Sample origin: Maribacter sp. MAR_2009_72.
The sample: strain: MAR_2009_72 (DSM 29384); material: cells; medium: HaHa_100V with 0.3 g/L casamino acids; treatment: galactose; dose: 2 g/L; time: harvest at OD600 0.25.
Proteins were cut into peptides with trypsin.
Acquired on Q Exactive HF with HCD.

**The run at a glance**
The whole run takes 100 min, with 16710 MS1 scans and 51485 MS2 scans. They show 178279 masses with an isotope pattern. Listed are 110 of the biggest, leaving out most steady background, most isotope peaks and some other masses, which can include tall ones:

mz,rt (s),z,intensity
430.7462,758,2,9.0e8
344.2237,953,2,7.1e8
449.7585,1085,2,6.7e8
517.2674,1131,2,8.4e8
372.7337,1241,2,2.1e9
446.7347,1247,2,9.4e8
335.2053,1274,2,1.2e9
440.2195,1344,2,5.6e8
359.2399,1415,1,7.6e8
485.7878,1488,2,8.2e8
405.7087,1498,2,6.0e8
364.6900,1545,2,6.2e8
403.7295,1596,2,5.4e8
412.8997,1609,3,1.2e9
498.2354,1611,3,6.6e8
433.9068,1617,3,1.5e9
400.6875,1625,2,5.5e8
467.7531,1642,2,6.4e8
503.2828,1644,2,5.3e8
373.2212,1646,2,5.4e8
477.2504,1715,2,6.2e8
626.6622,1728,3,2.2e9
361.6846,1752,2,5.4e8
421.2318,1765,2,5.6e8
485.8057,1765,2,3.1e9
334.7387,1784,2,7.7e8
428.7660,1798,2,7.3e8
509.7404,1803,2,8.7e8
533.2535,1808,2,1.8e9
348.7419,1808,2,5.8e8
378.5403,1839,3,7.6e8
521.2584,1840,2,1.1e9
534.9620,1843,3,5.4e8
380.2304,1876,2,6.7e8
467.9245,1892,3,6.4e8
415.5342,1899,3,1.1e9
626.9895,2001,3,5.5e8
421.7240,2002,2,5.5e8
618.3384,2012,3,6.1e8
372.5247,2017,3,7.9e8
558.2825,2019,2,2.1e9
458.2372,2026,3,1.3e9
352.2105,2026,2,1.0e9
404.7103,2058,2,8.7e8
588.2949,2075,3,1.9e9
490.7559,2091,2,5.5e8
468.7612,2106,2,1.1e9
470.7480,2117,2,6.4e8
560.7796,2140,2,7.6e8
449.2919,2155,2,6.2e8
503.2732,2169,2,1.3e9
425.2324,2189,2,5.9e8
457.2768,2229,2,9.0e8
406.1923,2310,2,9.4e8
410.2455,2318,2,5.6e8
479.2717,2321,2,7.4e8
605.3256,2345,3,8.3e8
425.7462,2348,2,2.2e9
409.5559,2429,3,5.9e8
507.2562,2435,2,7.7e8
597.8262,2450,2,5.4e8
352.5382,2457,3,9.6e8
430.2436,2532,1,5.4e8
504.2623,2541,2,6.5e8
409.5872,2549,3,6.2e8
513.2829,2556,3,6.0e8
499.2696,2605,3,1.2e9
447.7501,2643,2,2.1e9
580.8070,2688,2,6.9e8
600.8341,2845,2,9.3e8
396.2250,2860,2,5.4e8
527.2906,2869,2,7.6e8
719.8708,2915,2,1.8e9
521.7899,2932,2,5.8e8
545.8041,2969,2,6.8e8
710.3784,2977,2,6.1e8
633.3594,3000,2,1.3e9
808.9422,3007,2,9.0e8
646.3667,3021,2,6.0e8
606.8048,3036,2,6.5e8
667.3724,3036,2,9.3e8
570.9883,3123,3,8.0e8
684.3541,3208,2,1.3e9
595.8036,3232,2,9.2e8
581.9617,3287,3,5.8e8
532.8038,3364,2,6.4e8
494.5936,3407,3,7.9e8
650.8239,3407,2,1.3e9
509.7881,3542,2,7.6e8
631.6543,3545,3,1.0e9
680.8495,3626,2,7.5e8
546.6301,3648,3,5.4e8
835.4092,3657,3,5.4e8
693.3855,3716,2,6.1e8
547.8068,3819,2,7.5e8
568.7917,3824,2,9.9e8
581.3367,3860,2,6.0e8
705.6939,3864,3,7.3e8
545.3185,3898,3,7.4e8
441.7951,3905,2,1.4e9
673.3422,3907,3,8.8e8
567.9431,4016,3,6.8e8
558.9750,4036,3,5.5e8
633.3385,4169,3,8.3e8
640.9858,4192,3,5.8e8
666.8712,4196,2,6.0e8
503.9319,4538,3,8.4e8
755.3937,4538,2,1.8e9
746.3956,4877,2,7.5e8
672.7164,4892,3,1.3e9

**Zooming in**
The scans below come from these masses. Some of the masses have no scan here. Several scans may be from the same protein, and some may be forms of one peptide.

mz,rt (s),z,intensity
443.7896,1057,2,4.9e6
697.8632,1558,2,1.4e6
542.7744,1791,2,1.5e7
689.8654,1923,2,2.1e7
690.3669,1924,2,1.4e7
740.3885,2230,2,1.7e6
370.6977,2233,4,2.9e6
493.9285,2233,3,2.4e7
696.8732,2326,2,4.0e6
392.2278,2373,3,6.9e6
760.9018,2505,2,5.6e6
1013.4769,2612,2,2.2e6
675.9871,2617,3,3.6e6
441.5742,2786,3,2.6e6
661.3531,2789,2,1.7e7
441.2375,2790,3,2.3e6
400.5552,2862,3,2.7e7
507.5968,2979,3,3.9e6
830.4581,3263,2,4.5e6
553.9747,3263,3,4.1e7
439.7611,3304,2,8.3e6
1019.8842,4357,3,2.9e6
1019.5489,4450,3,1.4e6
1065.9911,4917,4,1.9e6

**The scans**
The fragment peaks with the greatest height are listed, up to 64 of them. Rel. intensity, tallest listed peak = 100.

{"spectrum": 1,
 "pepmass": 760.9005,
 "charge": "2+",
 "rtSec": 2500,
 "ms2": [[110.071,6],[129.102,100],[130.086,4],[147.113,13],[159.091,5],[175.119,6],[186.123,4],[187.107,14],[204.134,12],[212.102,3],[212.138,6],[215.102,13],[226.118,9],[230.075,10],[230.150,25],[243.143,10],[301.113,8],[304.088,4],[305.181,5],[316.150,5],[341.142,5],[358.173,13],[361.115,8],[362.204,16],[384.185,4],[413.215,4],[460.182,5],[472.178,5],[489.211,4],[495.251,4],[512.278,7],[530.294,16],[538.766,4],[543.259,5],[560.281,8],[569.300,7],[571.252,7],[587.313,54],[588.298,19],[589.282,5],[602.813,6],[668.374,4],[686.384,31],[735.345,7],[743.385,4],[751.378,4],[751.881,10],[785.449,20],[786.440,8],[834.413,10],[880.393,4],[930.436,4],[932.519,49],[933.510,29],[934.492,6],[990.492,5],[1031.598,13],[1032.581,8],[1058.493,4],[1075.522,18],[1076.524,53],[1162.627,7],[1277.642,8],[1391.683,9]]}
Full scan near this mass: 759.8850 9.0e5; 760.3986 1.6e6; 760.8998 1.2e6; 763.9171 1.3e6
Peak labels: 147.113 y1; 204.134 y2; 305.181 y3; 362.204 y4; 530.294 y6; 587.313 y7; 686.384 y8; 785.449 y9; 932.519 y10; 1031.598 y11; 1162.627 y12; 1277.642 y13; 1391.683 y14; 243.143 b2; 358.173 b3; 489.211 b4; 735.345 b6; 834.413 b7; 990.492 b9; 129.102 y1-H2O; 130.086 y1-NH3; 186.123 y2-H2O; 187.107 y2-NH3; 512.278 y6-H2O; 569.300 y7-H2O; 668.374 y8-H2O; 226.118 b2-NH3; 341.142 b3-NH3; 472.178 b4-NH3; 571.252 b5-NH3; 751.881 precursor-NH3 2+; 230.075 internal ND; 361.115 internal NDM; 384.185 internal PAGTG; 460.182 internal NDMV
Best hit: KNDMVFVVGPAGTGK at M+1 [99%]

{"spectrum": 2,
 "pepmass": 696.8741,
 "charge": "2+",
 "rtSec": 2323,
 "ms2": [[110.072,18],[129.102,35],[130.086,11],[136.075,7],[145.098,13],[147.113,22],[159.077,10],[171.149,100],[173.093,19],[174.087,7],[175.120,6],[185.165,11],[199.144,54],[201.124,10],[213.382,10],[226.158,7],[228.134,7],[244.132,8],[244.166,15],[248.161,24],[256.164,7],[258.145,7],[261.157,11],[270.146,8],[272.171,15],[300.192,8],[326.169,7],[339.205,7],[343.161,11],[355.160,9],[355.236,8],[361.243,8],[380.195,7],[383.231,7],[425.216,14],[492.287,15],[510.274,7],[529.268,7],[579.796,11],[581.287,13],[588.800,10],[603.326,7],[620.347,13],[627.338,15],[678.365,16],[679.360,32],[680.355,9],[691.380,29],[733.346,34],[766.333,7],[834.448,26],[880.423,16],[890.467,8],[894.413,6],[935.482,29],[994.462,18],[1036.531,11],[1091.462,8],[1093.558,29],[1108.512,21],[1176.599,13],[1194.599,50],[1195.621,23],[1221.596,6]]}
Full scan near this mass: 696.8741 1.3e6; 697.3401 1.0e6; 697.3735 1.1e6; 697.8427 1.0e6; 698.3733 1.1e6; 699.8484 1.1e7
Peak labels: 147.113 y1; 248.161 y2; 361.243 y3; 492.287 y4; 620.347 y5; 691.380 y6; 834.448 y7; 935.482 y8; 1036.531 y9; 1093.558 y10; 1194.599 y11; 199.144 b2; 300.192 b3; 129.102 y1-H2O; 130.086 y1-NH3; 603.326 y5-NH3; 1176.599 y11-H2O; 588.800 y11-H2O 2+; 339.205 b4-H2O; 171.149 a2; 159.077 internal TG; 201.124 internal VT; 258.145 internal VTG; 343.161 internal E[+14.0157]AQ
Best hit: VVTGTTE[+14.0157]AQMITK [90%]

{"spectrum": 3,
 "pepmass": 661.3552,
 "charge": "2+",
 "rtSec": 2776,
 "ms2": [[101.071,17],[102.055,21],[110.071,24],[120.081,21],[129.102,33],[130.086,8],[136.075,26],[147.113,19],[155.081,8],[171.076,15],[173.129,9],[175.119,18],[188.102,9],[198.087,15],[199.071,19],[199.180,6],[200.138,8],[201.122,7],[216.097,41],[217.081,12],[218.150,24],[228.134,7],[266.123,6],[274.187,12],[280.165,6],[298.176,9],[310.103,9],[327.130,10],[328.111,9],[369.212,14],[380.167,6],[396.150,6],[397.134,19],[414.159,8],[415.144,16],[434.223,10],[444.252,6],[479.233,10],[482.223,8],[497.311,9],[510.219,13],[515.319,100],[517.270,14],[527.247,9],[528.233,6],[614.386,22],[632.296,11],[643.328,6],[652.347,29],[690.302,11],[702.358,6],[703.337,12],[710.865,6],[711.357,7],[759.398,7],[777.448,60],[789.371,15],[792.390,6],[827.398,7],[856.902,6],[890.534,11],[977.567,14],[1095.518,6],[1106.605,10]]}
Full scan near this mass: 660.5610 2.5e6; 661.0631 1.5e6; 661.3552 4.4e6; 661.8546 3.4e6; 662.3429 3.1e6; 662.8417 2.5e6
Peak labels: 147.113 y1; 218.150 y2; 515.319 y5; 614.386 y6; 777.448 y7; 890.534 y8; 977.567 y9; 1106.605 y10; 216.097 b2; 129.102 y1-H2O; 130.086 y1-NH3; 200.138 y2-H2O; 201.122 y2-NH3; 497.311 y5-H2O; 198.087 b2-H2O; 199.071 b2-NH3; 327.130 b3-H2O; 328.111 b3-NH3; 414.159 b4-H2O; 415.144 b4-NH3; 527.247 b5-H2O; 528.233 b5-NH3; 690.302 b6-H2O; 789.371 b7-H2O; 101.071 a1; 188.102 a2; 652.347 precursor-H2O 2+; 217.081 internal SE; 280.165 internal PSL-H2O; 298.176 internal PSL; 369.212 internal PSLA; 102.055 imm(E); 136.075 imm(Y)
Best hit: QSESIYVPSLAK [99%]

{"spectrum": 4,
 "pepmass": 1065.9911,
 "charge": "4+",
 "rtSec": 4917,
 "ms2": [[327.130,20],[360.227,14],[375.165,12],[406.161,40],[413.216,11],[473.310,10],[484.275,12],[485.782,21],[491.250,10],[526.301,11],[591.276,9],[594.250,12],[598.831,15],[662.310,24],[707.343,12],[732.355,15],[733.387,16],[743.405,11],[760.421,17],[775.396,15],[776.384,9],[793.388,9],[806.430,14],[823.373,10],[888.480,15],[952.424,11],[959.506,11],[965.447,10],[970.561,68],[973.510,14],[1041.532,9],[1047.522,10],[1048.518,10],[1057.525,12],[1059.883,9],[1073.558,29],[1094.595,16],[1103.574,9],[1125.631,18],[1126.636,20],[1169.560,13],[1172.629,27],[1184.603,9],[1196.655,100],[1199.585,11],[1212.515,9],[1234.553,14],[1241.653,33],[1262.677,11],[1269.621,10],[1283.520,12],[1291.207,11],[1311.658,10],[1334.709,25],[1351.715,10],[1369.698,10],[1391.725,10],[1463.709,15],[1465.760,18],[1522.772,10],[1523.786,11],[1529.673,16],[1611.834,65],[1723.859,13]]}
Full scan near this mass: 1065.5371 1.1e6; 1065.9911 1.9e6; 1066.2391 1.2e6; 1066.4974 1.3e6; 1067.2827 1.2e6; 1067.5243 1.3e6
Peak labels: 360.227 y4; 473.310 y5; 760.421 y8; 970.561 y10; 485.782 y10 2+; 1196.655 y12; 598.831 y12 2+; 1465.760 y15; 733.387 y15 2+; 1522.772 y16; 1723.859 y18; 793.388 b7; 1529.673 b13; 743.405 y8-NH3; 327.130 internal GPGD; 375.165 internal PYN; 406.161 internal FEE; 707.343 internal PDAYFI; 1523.786 y16 isotope
Best hit: VFPYNATFEEMEAWN[+0.9840]PDAYFISNGPGDPEPLTDAIAAAK at M+1 [75%]; or VFPYNATFEEMEAWNPDAYFISNGPGDPEPLTDAIAAAK at M+2 [10%]; or VFPYNATFEEMEAWNPDAYFISN[+0.9840]GPGDPEPLTDAIAAAK at M+1 [5%]
Deamidation and a 13C precursor both add about 1 Da.

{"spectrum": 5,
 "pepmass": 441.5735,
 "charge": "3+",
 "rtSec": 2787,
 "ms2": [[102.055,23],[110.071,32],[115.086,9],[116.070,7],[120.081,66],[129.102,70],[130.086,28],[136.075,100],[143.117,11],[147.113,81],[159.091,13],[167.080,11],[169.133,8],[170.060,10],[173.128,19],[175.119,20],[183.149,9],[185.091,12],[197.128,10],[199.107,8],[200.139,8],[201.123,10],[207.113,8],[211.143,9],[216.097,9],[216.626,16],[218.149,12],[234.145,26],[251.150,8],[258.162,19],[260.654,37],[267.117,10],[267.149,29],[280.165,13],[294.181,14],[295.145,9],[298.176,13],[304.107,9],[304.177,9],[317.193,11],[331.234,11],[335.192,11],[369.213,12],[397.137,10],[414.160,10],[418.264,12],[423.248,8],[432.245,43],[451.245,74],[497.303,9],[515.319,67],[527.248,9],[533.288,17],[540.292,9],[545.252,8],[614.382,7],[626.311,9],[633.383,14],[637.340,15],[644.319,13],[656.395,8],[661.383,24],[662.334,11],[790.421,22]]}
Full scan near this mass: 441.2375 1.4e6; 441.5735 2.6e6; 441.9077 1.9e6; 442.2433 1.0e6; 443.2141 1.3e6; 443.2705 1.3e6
Peak labels: 147.113 y1; 218.149 y2; 331.234 y3; 418.264 y4; 515.319 y5; 258.162 y5 2+; 614.382 y6; 216.097 b2; 545.252 b5; 129.102 y1-H2O; 130.086 y1-NH3; 200.139 y2-H2O; 201.123 y2-NH3; 497.303 y5-H2O; 414.160 b4-H2O; 527.248 b5-H2O; 280.165 internal PSL-H2O; 298.176 internal PSL; 369.213 internal PSLA; 102.055 imm(E); 136.075 imm(Y)
Best hit: QSESIYVPSLAK at M+1 [99%]

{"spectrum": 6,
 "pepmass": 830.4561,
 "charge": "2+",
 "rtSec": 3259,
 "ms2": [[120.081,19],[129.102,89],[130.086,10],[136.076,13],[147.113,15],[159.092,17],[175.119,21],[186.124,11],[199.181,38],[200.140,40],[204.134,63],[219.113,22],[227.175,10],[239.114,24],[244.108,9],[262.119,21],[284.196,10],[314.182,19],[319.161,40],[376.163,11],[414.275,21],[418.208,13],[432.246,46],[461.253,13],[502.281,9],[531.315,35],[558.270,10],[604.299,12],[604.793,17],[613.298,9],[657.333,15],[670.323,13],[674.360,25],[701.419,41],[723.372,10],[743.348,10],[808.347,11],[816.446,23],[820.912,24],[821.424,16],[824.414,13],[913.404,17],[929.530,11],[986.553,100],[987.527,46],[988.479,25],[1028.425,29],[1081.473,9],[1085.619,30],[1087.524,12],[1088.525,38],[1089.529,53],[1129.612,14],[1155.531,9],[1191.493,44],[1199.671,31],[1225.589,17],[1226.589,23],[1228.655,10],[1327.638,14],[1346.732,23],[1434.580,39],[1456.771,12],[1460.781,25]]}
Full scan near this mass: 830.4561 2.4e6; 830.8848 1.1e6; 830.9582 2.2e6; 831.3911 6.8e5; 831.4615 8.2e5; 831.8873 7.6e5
Peak labels: 147.113 y1; 204.134 y2; 319.161 y3; 432.246 y4; 531.315 y5; 701.419 y7; 816.446 y8; 929.530 y9; 986.553 y10; 1085.619 y11; 1199.671 y12; 1346.732 y13; 1460.781 y14; 200.140 b2; 314.182 b3; 461.253 b4; 674.360 b6; 1456.771 b14; 129.102 y1-H2O; 130.086 y1-NH3; 186.124 y2-H2O; 558.270 b5-NH3; 657.333 b6-NH3; 262.119 internal NF; 376.163 internal NFN; 418.208 internal FNVG; 120.081 imm(F)
Best hit: AKNFNVGLDGIVLDGK [99%]
Likely also present: IIGWYDNETGYSSR (2+), giving 175.119 y1; 227.175 b2; 284.196 b3; 913.404 y8; 1028.425 y9; 1191.493 y10

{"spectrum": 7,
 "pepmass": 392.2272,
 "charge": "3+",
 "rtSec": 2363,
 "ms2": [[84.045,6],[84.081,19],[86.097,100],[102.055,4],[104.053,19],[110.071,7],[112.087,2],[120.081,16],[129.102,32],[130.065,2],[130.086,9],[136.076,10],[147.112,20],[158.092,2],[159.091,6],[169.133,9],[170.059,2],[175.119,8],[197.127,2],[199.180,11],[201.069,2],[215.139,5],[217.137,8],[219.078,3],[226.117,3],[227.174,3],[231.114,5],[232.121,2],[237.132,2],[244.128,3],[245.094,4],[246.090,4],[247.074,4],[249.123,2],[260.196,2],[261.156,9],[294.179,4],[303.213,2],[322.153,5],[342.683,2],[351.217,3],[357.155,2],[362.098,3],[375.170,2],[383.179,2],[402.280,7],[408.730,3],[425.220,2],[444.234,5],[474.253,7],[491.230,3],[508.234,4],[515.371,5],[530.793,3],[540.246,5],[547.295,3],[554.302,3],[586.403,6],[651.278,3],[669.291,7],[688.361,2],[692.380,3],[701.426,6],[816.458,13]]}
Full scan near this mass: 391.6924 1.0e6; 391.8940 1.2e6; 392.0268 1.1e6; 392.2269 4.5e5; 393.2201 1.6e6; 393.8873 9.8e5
Peak labels: 147.112 y1; 303.213 y2; 402.280 y3; 515.371 y4; 586.403 y5; 701.426 y6; 351.217 y6 2+; 816.458 y7; 408.730 y7 2+; 474.253 y8 2+; 530.793 y9 2+; 227.174 b2; 129.102 y1-H2O; 130.086 y1-NH3; 199.180 a2; 219.078 internal MD-CO; 247.074 internal MD; 362.098 internal MDD; 84.081 imm(K-NH3); 86.097 imm(L/I); 104.053 imm(M); 112.087 imm(R-NH3)
Best hit: ILMDDAIVRK at M+1 [99%]

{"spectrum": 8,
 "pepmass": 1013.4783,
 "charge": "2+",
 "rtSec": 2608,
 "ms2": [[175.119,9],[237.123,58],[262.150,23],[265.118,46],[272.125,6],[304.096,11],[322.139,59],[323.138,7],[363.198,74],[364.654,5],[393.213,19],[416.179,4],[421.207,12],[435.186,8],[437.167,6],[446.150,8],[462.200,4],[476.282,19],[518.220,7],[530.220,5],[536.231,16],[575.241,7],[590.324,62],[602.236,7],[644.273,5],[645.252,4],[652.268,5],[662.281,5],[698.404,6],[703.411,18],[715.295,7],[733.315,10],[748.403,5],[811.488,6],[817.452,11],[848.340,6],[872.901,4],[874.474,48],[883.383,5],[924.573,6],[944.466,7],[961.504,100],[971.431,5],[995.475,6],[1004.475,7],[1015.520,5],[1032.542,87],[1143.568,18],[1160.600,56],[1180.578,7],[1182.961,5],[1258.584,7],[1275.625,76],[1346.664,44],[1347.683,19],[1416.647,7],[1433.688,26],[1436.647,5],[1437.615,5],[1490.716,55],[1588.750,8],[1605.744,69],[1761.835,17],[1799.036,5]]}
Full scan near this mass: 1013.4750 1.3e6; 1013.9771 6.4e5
Peak labels: 175.119 y1; 262.150 y2; 363.198 y3; 476.282 y4; 590.324 y5; 703.411 y6; 817.452 y7; 874.474 y8; 961.504 y9; 1032.542 y10; 1160.600 y11; 1275.625 y12; 1346.664 y13; 1433.688 y14; 1490.716 y15; 1605.744 y16; 1761.835 y18; 265.118 b2; 322.139 b3; 421.207 b4; 536.231 b5; 1015.520 y10-NH3; 1143.568 y11-NH3; 872.901 y18-NH3 2+; 518.220 b5-H2O; 575.241 b6-H2O; 662.281 b7-H2O; 733.315 b8-H2O; 848.340 b9-H2O; 237.123 a2; 393.213 a4; 1004.475 precursor-H2O 2+; 272.125 internal GVD; 435.186 internal YGVD
Best hit: TYGVDGSADQASGNINITSR [99%]

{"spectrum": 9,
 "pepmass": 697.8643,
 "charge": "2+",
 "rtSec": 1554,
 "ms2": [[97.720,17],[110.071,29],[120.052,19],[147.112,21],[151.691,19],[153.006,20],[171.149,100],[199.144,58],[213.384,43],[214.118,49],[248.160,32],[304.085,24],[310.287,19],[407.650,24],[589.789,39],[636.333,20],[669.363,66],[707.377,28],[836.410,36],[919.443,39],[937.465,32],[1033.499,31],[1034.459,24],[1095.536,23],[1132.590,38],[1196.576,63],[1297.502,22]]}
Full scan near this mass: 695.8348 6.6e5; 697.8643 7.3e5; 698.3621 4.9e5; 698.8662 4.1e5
Relative to scan 2, the neutral mass is about 1.98 Da heavier. Shared peaks include scan 2's b2, y1 and y2. Shifted by that mass: that scan's y7 to 836.410, y8 to 937.465, y10 to 1095.536, y11 to 1196.576.
Peak labels: 147.112 y1; 248.160 y2; 636.333 y5; 707.377 y6; 836.410 y7; 937.465 y8; 1095.536 y10; 1196.576 y11; 199.144 b2; 919.443 y8-H2O; 589.789 y11-H2O 2+; 171.149 a2
Best hit: VVTGTTEAQM[+15.9949]ITK [99%]

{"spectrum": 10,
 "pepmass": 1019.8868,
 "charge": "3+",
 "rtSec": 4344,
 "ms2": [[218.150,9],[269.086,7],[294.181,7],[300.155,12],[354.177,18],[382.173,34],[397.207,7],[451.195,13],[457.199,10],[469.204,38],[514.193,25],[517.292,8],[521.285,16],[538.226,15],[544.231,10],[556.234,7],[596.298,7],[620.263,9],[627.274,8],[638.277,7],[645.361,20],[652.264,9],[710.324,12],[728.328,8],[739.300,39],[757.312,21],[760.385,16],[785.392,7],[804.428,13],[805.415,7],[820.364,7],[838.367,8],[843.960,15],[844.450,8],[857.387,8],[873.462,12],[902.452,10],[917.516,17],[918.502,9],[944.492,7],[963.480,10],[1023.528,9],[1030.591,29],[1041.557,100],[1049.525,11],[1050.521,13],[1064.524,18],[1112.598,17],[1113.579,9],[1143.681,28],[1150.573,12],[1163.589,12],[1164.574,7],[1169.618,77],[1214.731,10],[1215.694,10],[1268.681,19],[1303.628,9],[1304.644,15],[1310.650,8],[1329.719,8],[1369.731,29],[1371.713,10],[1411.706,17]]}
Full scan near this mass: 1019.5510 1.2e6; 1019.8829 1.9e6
Peak labels: 218.150 y2; 517.292 y5; 645.361 y7; 760.385 y8; 873.462 y9; 944.492 y10; 1041.557 y11; 521.285 y11 2+; 1112.598 y12; 1169.618 y13; 1268.681 y14; 1369.731 y15; 804.428 b7; 917.516 b8; 1030.591 b9; 1143.681 b10; 1214.731 b11; 1329.719 b12; 843.960 b16 2+; 1023.528 y11-H2O; 300.155 internal LAD; 397.207 internal PAID
Best hit: KVTFDNVLLLADGSNVTVGAPAIDGAAVEAK at M+2 [95%]

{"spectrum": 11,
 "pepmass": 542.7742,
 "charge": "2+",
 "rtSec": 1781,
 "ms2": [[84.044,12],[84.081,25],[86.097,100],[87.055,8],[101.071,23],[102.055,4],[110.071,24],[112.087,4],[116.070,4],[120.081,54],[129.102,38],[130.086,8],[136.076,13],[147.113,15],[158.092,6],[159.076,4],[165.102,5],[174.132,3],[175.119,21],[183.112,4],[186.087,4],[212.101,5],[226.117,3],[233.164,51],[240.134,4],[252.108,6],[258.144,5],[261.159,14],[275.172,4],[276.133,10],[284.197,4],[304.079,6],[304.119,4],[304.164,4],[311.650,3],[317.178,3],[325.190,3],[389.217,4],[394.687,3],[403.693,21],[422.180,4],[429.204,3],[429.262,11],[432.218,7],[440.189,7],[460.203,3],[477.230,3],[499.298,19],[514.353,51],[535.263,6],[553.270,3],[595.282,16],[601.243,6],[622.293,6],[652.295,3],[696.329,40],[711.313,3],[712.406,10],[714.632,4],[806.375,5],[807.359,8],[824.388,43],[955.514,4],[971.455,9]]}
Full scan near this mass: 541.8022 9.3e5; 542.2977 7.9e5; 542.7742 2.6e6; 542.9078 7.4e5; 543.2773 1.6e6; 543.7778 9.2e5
Peak labels: 175.119 y1; 304.164 y2; 432.218 y3; 595.282 y4; 696.329 y5; 824.388 y6; 971.455 y7; 261.159 b2; 389.217 b3; 158.092 y1-NH3; 806.375 y6-H2O; 807.359 y6-NH3; 403.693 y6-H2O 2+; 477.230 y7-H2O 2+; 233.164 a2; 276.133 internal FQ; 84.044 imm(E-H2O); 86.097 imm(L/I); 101.071 imm(Q); 102.055 imm(E); 112.087 imm(R-NH3); 120.081 imm(F); 136.076 imm(Y)
Best hit: IFQTYQER [99%]

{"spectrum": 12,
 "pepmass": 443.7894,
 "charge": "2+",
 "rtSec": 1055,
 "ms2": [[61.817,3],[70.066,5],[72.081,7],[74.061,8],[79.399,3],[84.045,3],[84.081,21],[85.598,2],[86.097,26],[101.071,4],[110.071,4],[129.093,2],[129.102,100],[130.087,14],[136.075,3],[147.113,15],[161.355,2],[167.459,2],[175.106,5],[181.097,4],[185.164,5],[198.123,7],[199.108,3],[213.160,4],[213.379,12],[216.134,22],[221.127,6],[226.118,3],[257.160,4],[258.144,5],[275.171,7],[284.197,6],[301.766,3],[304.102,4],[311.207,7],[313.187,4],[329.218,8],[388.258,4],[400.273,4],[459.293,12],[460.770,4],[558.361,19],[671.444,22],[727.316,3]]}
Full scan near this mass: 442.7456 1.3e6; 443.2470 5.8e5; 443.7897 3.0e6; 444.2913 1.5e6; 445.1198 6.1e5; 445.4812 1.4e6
Peak labels: 147.113 y1; 275.171 y2; 388.258 y3; 459.293 y4; 558.361 y5; 671.444 y6; 400.273 y7 2+; 216.134 b2; 329.218 b3; 129.102 y1-H2O; 130.087 y1-NH3; 257.160 y2-H2O; 258.144 y2-NH3; 198.123 b2-H2O; 199.108 b2-NH3; 311.207 b3-H2O; 185.164 internal LV-CO; 213.160 internal LV; 284.197 internal LVA; 313.187 internal ALQ; 72.081 imm(V); 84.045 imm(Q-NH3); 84.081 imm(K-NH3); 86.097 imm(L/I); 101.071 imm(Q)
Best hit: SKLVALQK [99%]

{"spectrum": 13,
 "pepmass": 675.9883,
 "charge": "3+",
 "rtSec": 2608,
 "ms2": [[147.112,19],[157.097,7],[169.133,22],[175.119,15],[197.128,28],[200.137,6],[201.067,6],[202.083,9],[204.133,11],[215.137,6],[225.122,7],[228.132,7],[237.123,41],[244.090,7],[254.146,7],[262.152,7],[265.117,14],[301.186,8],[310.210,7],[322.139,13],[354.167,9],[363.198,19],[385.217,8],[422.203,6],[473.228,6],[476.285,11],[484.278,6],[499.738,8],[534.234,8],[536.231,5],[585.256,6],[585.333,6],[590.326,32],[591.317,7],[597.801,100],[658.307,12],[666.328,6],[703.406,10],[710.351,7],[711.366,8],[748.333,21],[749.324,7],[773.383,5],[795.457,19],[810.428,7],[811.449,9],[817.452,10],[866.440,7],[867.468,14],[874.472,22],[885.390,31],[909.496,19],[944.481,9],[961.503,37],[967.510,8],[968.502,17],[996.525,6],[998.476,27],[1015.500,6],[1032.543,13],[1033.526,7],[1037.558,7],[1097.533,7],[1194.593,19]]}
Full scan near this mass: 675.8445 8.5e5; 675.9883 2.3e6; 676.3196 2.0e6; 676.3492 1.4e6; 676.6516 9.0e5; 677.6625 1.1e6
Same neutral mass as scan 8, at another charge and at about the same time. The peaks in common include that scan's y3, y4, y5, y6, y7, y8, y9 and y10.
Peak labels: 175.119 y1; 262.152 y2; 363.198 y3; 476.285 y4; 590.326 y5; 703.406 y6; 817.452 y7; 874.472 y8; 961.503 y9; 1032.543 y10; 265.117 b2; 322.139 b3; 536.231 b5; 944.481 y9-NH3; 237.123 a2
Best hit: TYGVDGSADQASGNINITSR [99%]

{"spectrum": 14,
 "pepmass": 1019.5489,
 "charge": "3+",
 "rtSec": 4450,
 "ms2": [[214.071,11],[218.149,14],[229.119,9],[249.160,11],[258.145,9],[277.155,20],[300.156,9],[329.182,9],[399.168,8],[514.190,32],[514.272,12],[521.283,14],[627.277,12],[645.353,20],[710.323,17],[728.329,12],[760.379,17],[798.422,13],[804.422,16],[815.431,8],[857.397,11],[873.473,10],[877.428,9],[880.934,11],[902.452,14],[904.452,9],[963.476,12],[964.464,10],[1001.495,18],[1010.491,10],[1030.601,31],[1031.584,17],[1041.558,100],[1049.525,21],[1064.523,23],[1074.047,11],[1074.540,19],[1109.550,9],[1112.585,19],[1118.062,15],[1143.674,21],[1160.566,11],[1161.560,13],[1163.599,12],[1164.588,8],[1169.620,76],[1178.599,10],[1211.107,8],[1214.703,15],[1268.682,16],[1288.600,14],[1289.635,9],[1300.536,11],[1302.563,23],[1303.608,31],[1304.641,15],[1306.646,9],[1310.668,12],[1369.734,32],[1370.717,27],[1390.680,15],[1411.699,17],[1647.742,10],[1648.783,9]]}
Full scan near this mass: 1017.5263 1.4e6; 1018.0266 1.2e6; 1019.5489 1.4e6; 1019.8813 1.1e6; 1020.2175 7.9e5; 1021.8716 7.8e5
Peak labels: 218.149 y2; 645.353 y7; 760.379 y8; 873.473 y9; 1041.558 y11; 521.283 y11 2+; 1112.585 y12; 1169.620 y13; 1268.682 y14; 1369.734 y15; 804.422 b7; 1030.601 b9; 1143.674 b10; 1214.703 b11; 329.182 y3-H2O; 258.145 internal TVG; 300.156 internal LAD
Best hit: KVTFDNVLLLADGSNVTVGAPAIDGAAVEAK at M+1 [85%]; or KVTFDNVLLLADGSN[+0.9840]VTVGAPAIDGAAVEAK [5%]
Deamidation and a 13C precursor both add about 1 Da.

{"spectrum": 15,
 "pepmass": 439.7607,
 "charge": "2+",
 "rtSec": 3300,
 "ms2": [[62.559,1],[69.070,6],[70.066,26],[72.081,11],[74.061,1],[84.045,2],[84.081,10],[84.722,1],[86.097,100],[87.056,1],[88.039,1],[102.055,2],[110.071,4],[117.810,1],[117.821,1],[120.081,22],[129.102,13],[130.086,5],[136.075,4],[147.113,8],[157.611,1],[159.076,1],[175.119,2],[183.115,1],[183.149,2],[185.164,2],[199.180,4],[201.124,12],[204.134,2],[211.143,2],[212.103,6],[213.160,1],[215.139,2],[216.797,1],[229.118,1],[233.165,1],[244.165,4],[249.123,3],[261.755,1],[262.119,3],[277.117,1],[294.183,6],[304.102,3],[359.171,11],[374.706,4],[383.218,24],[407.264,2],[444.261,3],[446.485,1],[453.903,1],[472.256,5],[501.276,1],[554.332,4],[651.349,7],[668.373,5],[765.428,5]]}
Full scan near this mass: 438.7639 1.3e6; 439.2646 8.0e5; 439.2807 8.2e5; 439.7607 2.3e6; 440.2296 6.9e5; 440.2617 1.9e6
Peak labels: 147.113 y1; 294.183 y2; 407.264 y3; 554.332 y4; 668.373 y5; 765.428 y6; 383.218 y6 2+; 211.143 b2; 472.256 b4; 129.102 y1-H2O; 130.086 y1-NH3; 651.349 y5-NH3; 374.706 y6-NH3 2+; 183.149 a2; 444.261 a4; 212.103 internal PN; 262.119 internal NF; 359.171 internal PNF; 70.066 imm(P); 84.081 imm(K-NH3); 86.097 imm(L/I); 87.056 imm(N); 120.081 imm(F)
Best hit: IPNFIFK [99%]

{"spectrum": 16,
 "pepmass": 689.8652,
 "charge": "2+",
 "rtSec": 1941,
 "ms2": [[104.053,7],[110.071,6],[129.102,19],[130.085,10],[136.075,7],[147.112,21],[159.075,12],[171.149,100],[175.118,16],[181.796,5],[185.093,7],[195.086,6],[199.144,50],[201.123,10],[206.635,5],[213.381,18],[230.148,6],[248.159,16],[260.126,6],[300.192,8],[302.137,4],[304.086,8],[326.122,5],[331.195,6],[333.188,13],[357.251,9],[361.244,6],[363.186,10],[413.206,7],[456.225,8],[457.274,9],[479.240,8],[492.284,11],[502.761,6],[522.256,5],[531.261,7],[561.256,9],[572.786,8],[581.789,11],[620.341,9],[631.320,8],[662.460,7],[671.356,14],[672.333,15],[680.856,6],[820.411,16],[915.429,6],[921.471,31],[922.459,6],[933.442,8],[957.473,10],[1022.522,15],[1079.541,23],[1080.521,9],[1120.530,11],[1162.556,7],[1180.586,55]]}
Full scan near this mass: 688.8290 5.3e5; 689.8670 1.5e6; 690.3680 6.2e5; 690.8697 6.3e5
Relative to scan 2, the neutral mass is about 14.02 Da lighter. Recurring here: scan 2's b2, b3, y1, y2, y3, y4 and y5. Moved by the same mass: that scan's y8 to 921.471, y9 to 1022.522, y10 to 1079.541, y11 to 1180.586.
Peak labels: 147.112 y1; 248.159 y2; 361.244 y3; 492.284 y4; 620.341 y5; 820.411 y7; 921.471 y8; 1022.522 y9; 1079.541 y10; 1180.586 y11; 199.144 b2; 300.192 b3; 129.102 y1-H2O; 130.085 y1-NH3; 230.148 y2-H2O; 502.761 y9-H2O 2+; 531.261 y10-H2O 2+; 1162.556 y11-H2O; 581.789 y11-H2O 2+; 631.320 y12-H2O 2+; 171.149 a2; 680.856 precursor-H2O 2+; 159.075 internal TG; 201.123 internal VT; 260.126 internal TGT; 104.053 imm(M)
Best hit: VVTGTTEAQMITK [99%]

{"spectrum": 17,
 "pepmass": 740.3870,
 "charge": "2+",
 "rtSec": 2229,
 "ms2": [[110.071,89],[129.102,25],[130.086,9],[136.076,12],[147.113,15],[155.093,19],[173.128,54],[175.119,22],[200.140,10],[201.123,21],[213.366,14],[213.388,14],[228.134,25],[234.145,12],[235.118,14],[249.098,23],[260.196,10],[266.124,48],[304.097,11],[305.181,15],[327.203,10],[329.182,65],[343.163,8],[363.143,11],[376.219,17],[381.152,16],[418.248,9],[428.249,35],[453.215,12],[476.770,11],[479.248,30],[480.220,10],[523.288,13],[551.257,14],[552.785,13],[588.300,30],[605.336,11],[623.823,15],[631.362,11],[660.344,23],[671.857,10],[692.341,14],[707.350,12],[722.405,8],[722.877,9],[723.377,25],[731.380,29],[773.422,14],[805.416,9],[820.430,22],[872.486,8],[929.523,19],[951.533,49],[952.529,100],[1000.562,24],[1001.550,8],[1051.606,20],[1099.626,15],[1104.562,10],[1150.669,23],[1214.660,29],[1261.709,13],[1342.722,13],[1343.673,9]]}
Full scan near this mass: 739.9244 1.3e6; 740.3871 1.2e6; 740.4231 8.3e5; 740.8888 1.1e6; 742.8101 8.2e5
Peak labels: 147.113 y1; 234.145 y2; 305.181 y3; 376.219 y4; 523.288 y5; 660.344 y6; 773.422 y7; 872.486 y8; 929.523 y9; 1000.562 y10; 1099.626 y11; 1214.660 y12; 1342.722 y13; 671.857 y13 2+; 266.124 b2; 381.152 b3; 480.220 b4; 551.257 b5; 707.350 b7; 820.430 b8; 479.248 b9 2+; 1104.562 b10; 552.785 b10 2+; 588.300 b11 2+; 623.823 b12 2+; 129.102 y1-H2O; 130.086 y1-NH3; 249.098 b2-NH3; 363.143 b3-H2O; 731.380 precursor-H2O 2+; 228.134 internal VAG; 327.203 internal VAGV; 343.163 internal QDV; 110.071 imm(H)
Best hit: HQDVAGVIHFAASK [99%]

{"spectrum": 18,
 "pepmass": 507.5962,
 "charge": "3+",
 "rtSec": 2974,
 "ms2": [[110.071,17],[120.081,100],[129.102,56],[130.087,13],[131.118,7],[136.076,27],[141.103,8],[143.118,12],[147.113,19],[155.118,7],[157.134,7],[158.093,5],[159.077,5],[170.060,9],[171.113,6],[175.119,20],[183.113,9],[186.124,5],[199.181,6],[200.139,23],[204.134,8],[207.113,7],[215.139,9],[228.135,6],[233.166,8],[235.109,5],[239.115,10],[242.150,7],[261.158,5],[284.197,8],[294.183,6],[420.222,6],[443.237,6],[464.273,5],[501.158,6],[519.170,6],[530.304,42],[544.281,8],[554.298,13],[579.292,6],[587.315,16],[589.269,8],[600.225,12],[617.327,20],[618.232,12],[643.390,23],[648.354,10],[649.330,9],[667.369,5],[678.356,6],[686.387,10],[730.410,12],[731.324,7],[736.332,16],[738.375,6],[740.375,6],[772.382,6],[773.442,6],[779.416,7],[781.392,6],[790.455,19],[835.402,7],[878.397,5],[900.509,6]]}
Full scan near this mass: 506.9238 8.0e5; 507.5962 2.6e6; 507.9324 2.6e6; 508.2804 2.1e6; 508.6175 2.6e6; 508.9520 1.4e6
Peak labels: 147.113 y1; 204.134 y2; 587.315 y7; 686.387 y8; 589.269 b5; 736.332 b6; 835.402 b7; 129.102 y1-H2O; 130.087 y1-NH3; 186.124 y2-H2O; 120.081 imm(F)
Best hit: KN[+0.9840]DMVFVVGPAGTGK [80%]

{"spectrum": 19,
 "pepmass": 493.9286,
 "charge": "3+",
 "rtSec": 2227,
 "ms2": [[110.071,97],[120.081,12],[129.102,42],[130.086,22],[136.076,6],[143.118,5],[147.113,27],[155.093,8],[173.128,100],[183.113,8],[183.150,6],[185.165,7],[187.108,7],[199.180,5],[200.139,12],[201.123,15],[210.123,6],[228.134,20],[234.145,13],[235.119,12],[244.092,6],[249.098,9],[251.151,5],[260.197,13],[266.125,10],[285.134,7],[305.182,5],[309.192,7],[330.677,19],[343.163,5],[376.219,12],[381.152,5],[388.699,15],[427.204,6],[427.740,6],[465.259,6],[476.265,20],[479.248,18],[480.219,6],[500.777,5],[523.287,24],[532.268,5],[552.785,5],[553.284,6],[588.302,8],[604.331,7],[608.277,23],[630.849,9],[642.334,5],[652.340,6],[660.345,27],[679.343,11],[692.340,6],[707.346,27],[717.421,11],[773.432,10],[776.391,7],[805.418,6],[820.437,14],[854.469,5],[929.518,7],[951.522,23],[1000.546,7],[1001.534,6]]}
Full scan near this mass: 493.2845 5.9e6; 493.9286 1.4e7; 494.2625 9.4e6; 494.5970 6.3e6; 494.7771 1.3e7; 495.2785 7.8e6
Same neutral mass as scan 17, in a different charge state and at about the same time. Shared peaks include that scan's y1, y2, y3, y4, y5, y6, y7 and y9.
Peak labels: 147.113 y1; 234.145 y2; 305.182 y3; 376.219 y4; 523.287 y5; 660.345 y6; 330.677 y6 2+; 773.432 y7; 929.518 y9; 465.259 y9 2+; 500.777 y10 2+; 266.125 b2; 381.152 b3; 480.219 b4; 608.277 b6; 707.346 b7; 820.437 b8; 479.248 b9 2+; 552.785 b10 2+; 588.302 b11 2+; 129.102 y1-H2O; 130.086 y1-NH3; 642.334 y6-H2O; 249.098 b2-NH3; 228.134 internal VAG; 244.092 internal QD; 251.151 internal IH; 285.134 internal HF; 343.163 internal QDV; 110.071 imm(H); 120.081 imm(F); 553.284 b10 2+ isotope
Best hit: HQDVAGVIHFAASK [99%]

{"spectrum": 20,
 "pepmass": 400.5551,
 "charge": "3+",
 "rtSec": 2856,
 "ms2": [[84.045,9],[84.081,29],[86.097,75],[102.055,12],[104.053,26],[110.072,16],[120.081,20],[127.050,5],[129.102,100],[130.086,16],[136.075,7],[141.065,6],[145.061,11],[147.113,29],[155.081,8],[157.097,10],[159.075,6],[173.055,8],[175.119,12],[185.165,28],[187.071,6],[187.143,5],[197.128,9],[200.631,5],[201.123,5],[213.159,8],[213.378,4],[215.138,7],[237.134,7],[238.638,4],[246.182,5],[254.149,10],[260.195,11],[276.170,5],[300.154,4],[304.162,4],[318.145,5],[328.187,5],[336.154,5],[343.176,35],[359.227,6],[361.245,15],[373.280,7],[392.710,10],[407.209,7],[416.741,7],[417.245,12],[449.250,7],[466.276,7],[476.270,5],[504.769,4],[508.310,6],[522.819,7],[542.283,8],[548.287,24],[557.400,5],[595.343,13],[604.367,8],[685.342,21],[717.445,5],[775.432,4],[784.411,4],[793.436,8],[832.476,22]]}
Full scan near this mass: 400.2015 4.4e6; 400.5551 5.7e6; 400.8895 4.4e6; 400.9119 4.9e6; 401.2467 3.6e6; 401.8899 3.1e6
Peak labels: 147.113 y1; 260.195 y2; 361.245 y3; 508.310 y4; 595.343 y5; 793.436 y7; 407.209 b3; 129.102 y1-H2O; 130.086 y1-NH3; 775.432 y7-H2O; 318.145 internal TSF-H2O; 336.154 internal TSF; 84.081 imm(K-NH3); 86.097 imm(L/I); 104.053 imm(M); 120.081 imm(F)
Best hit: MKFPTSFTLK [99%]
Likely also present: DGELVHMIER (3+), giving 173.055 b2; 175.119 y1; 304.162 y2; 417.245 y3; 548.287 y4; 685.342 y5; 784.411 y6

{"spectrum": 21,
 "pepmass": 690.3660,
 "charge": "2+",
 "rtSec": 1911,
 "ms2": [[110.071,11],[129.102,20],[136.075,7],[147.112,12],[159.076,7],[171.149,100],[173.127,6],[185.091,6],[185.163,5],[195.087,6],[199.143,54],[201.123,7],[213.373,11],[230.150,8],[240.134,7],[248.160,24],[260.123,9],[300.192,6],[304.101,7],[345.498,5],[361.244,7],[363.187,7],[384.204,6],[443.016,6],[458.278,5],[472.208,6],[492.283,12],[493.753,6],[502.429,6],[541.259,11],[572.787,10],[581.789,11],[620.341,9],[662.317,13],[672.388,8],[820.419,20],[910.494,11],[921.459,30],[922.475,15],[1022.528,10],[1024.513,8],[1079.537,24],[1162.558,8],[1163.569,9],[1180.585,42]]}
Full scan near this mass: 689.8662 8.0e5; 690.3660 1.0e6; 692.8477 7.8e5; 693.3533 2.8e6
Peak labels: 147.112 y1; 248.160 y2; 361.244 y3; 492.283 y4; 620.341 y5; 820.419 y7; 1079.537 y10; 1180.585 y11; 199.143 b2; 300.192 b3; 129.102 y1-H2O; 230.150 y2-H2O; 1163.569 y11-NH3; 581.789 y11-H2O 2+; 171.149 a2; 159.076 internal TG; 173.127 internal VT-CO; 201.123 internal VT; 260.123 internal TGT
Best hit: VVTGTTEAQMITK at M+1 [99%]

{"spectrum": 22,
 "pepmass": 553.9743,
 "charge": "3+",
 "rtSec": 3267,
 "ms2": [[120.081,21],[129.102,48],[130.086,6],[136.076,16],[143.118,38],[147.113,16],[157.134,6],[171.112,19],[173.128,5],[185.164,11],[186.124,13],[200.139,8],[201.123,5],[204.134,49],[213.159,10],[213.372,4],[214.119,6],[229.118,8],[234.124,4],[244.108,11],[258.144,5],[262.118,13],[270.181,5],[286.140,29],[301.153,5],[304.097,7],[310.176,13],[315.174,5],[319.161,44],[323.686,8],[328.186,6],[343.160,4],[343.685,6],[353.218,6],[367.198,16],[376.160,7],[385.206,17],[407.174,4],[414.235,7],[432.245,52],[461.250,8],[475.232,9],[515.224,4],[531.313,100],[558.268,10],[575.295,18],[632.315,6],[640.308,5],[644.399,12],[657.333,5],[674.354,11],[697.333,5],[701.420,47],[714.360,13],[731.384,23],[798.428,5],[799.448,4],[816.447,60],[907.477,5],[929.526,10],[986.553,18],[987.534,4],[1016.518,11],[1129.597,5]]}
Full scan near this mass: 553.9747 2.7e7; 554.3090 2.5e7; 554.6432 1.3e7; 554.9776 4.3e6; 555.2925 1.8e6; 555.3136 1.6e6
Same neutral mass as scan 6, at another charge and at about the same time. Shared peaks include scan 6's y2, y3, y4, y5, y7, y8, y9 and y10.
Peak labels: 147.113 y1; 204.134 y2; 319.161 y3; 432.245 y4; 531.313 y5; 644.399 y6; 701.420 y7; 816.447 y8; 929.526 y9; 986.553 y10; 200.139 b2; 461.250 b4; 575.295 b5; 731.384 b7; 1016.518 b10; 1129.597 b11; 129.102 y1-H2O; 130.086 y1-NH3; 186.124 y2-H2O; 301.153 y3-H2O; 414.235 y4-H2O; 798.428 y8-H2O; 558.268 b5-NH3; 657.333 b6-NH3; 714.360 b7-NH3; 143.118 internal GL-CO; 171.112 internal GL; 185.164 internal IV-CO; 201.123 internal LD-CO; 213.159 internal IV; 214.119 internal NV; 229.118 internal LD; 234.124 internal NF-CO; 262.118 internal NF; 270.181 internal VGL; 286.140 internal GLD; 328.186 internal VLD; 343.160 internal GLDG; 376.160 internal NFN; 385.206 internal VGLD; 475.232 internal NFNV; 120.081 imm(F)
Best hit: AKNFNVGLDGIVLDGK [99%]

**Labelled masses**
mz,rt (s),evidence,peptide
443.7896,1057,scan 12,SKLVALQK
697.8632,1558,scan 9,VVTGTTEAQM[+15.9949]ITK
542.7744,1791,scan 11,IFQTYQER
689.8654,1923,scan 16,VVTGTTEAQMITK
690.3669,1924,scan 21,VVTGTTEAQMITK at M+1
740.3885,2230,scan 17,HQDVAGVIHFAASK
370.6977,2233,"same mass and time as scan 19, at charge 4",HQDVAGVIHFAASK
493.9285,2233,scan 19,HQDVAGVIHFAASK
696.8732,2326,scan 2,VVTGTTE[+14.0157]AQMITK
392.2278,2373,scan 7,ILMDDAIVRK at M+1
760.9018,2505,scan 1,KNDMVFVVGPAGTGK at M+1
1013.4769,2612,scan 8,TYGVDGSADQASGNINITSR
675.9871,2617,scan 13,TYGVDGSADQASGNINITSR
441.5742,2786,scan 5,QSESIYVPSLAK at M+1
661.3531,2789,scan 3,QSESIYVPSLAK
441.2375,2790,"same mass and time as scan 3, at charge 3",QSESIYVPSLAK
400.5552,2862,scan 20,MKFPTSFTLK
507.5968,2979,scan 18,KN[+0.9840]DMVFVVGPAGTGK (uncertain)
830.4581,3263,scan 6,AKNFNVGLDGIVLDGK
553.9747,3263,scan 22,AKNFNVGLDGIVLDGK
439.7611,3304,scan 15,IPNFIFK
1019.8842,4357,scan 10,KVTFDNVLLLADGSNVTVGAPAIDGAAVEAK at M+2
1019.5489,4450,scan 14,KVTFDNVLLLADGSNVTVGAPAIDGAAVEAK at M+1
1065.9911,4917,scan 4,VFPYNATFEEMEAWN[+0.9840]PDAYFISNGPGDPEPLTDAIAAAK at M+1 (uncertain)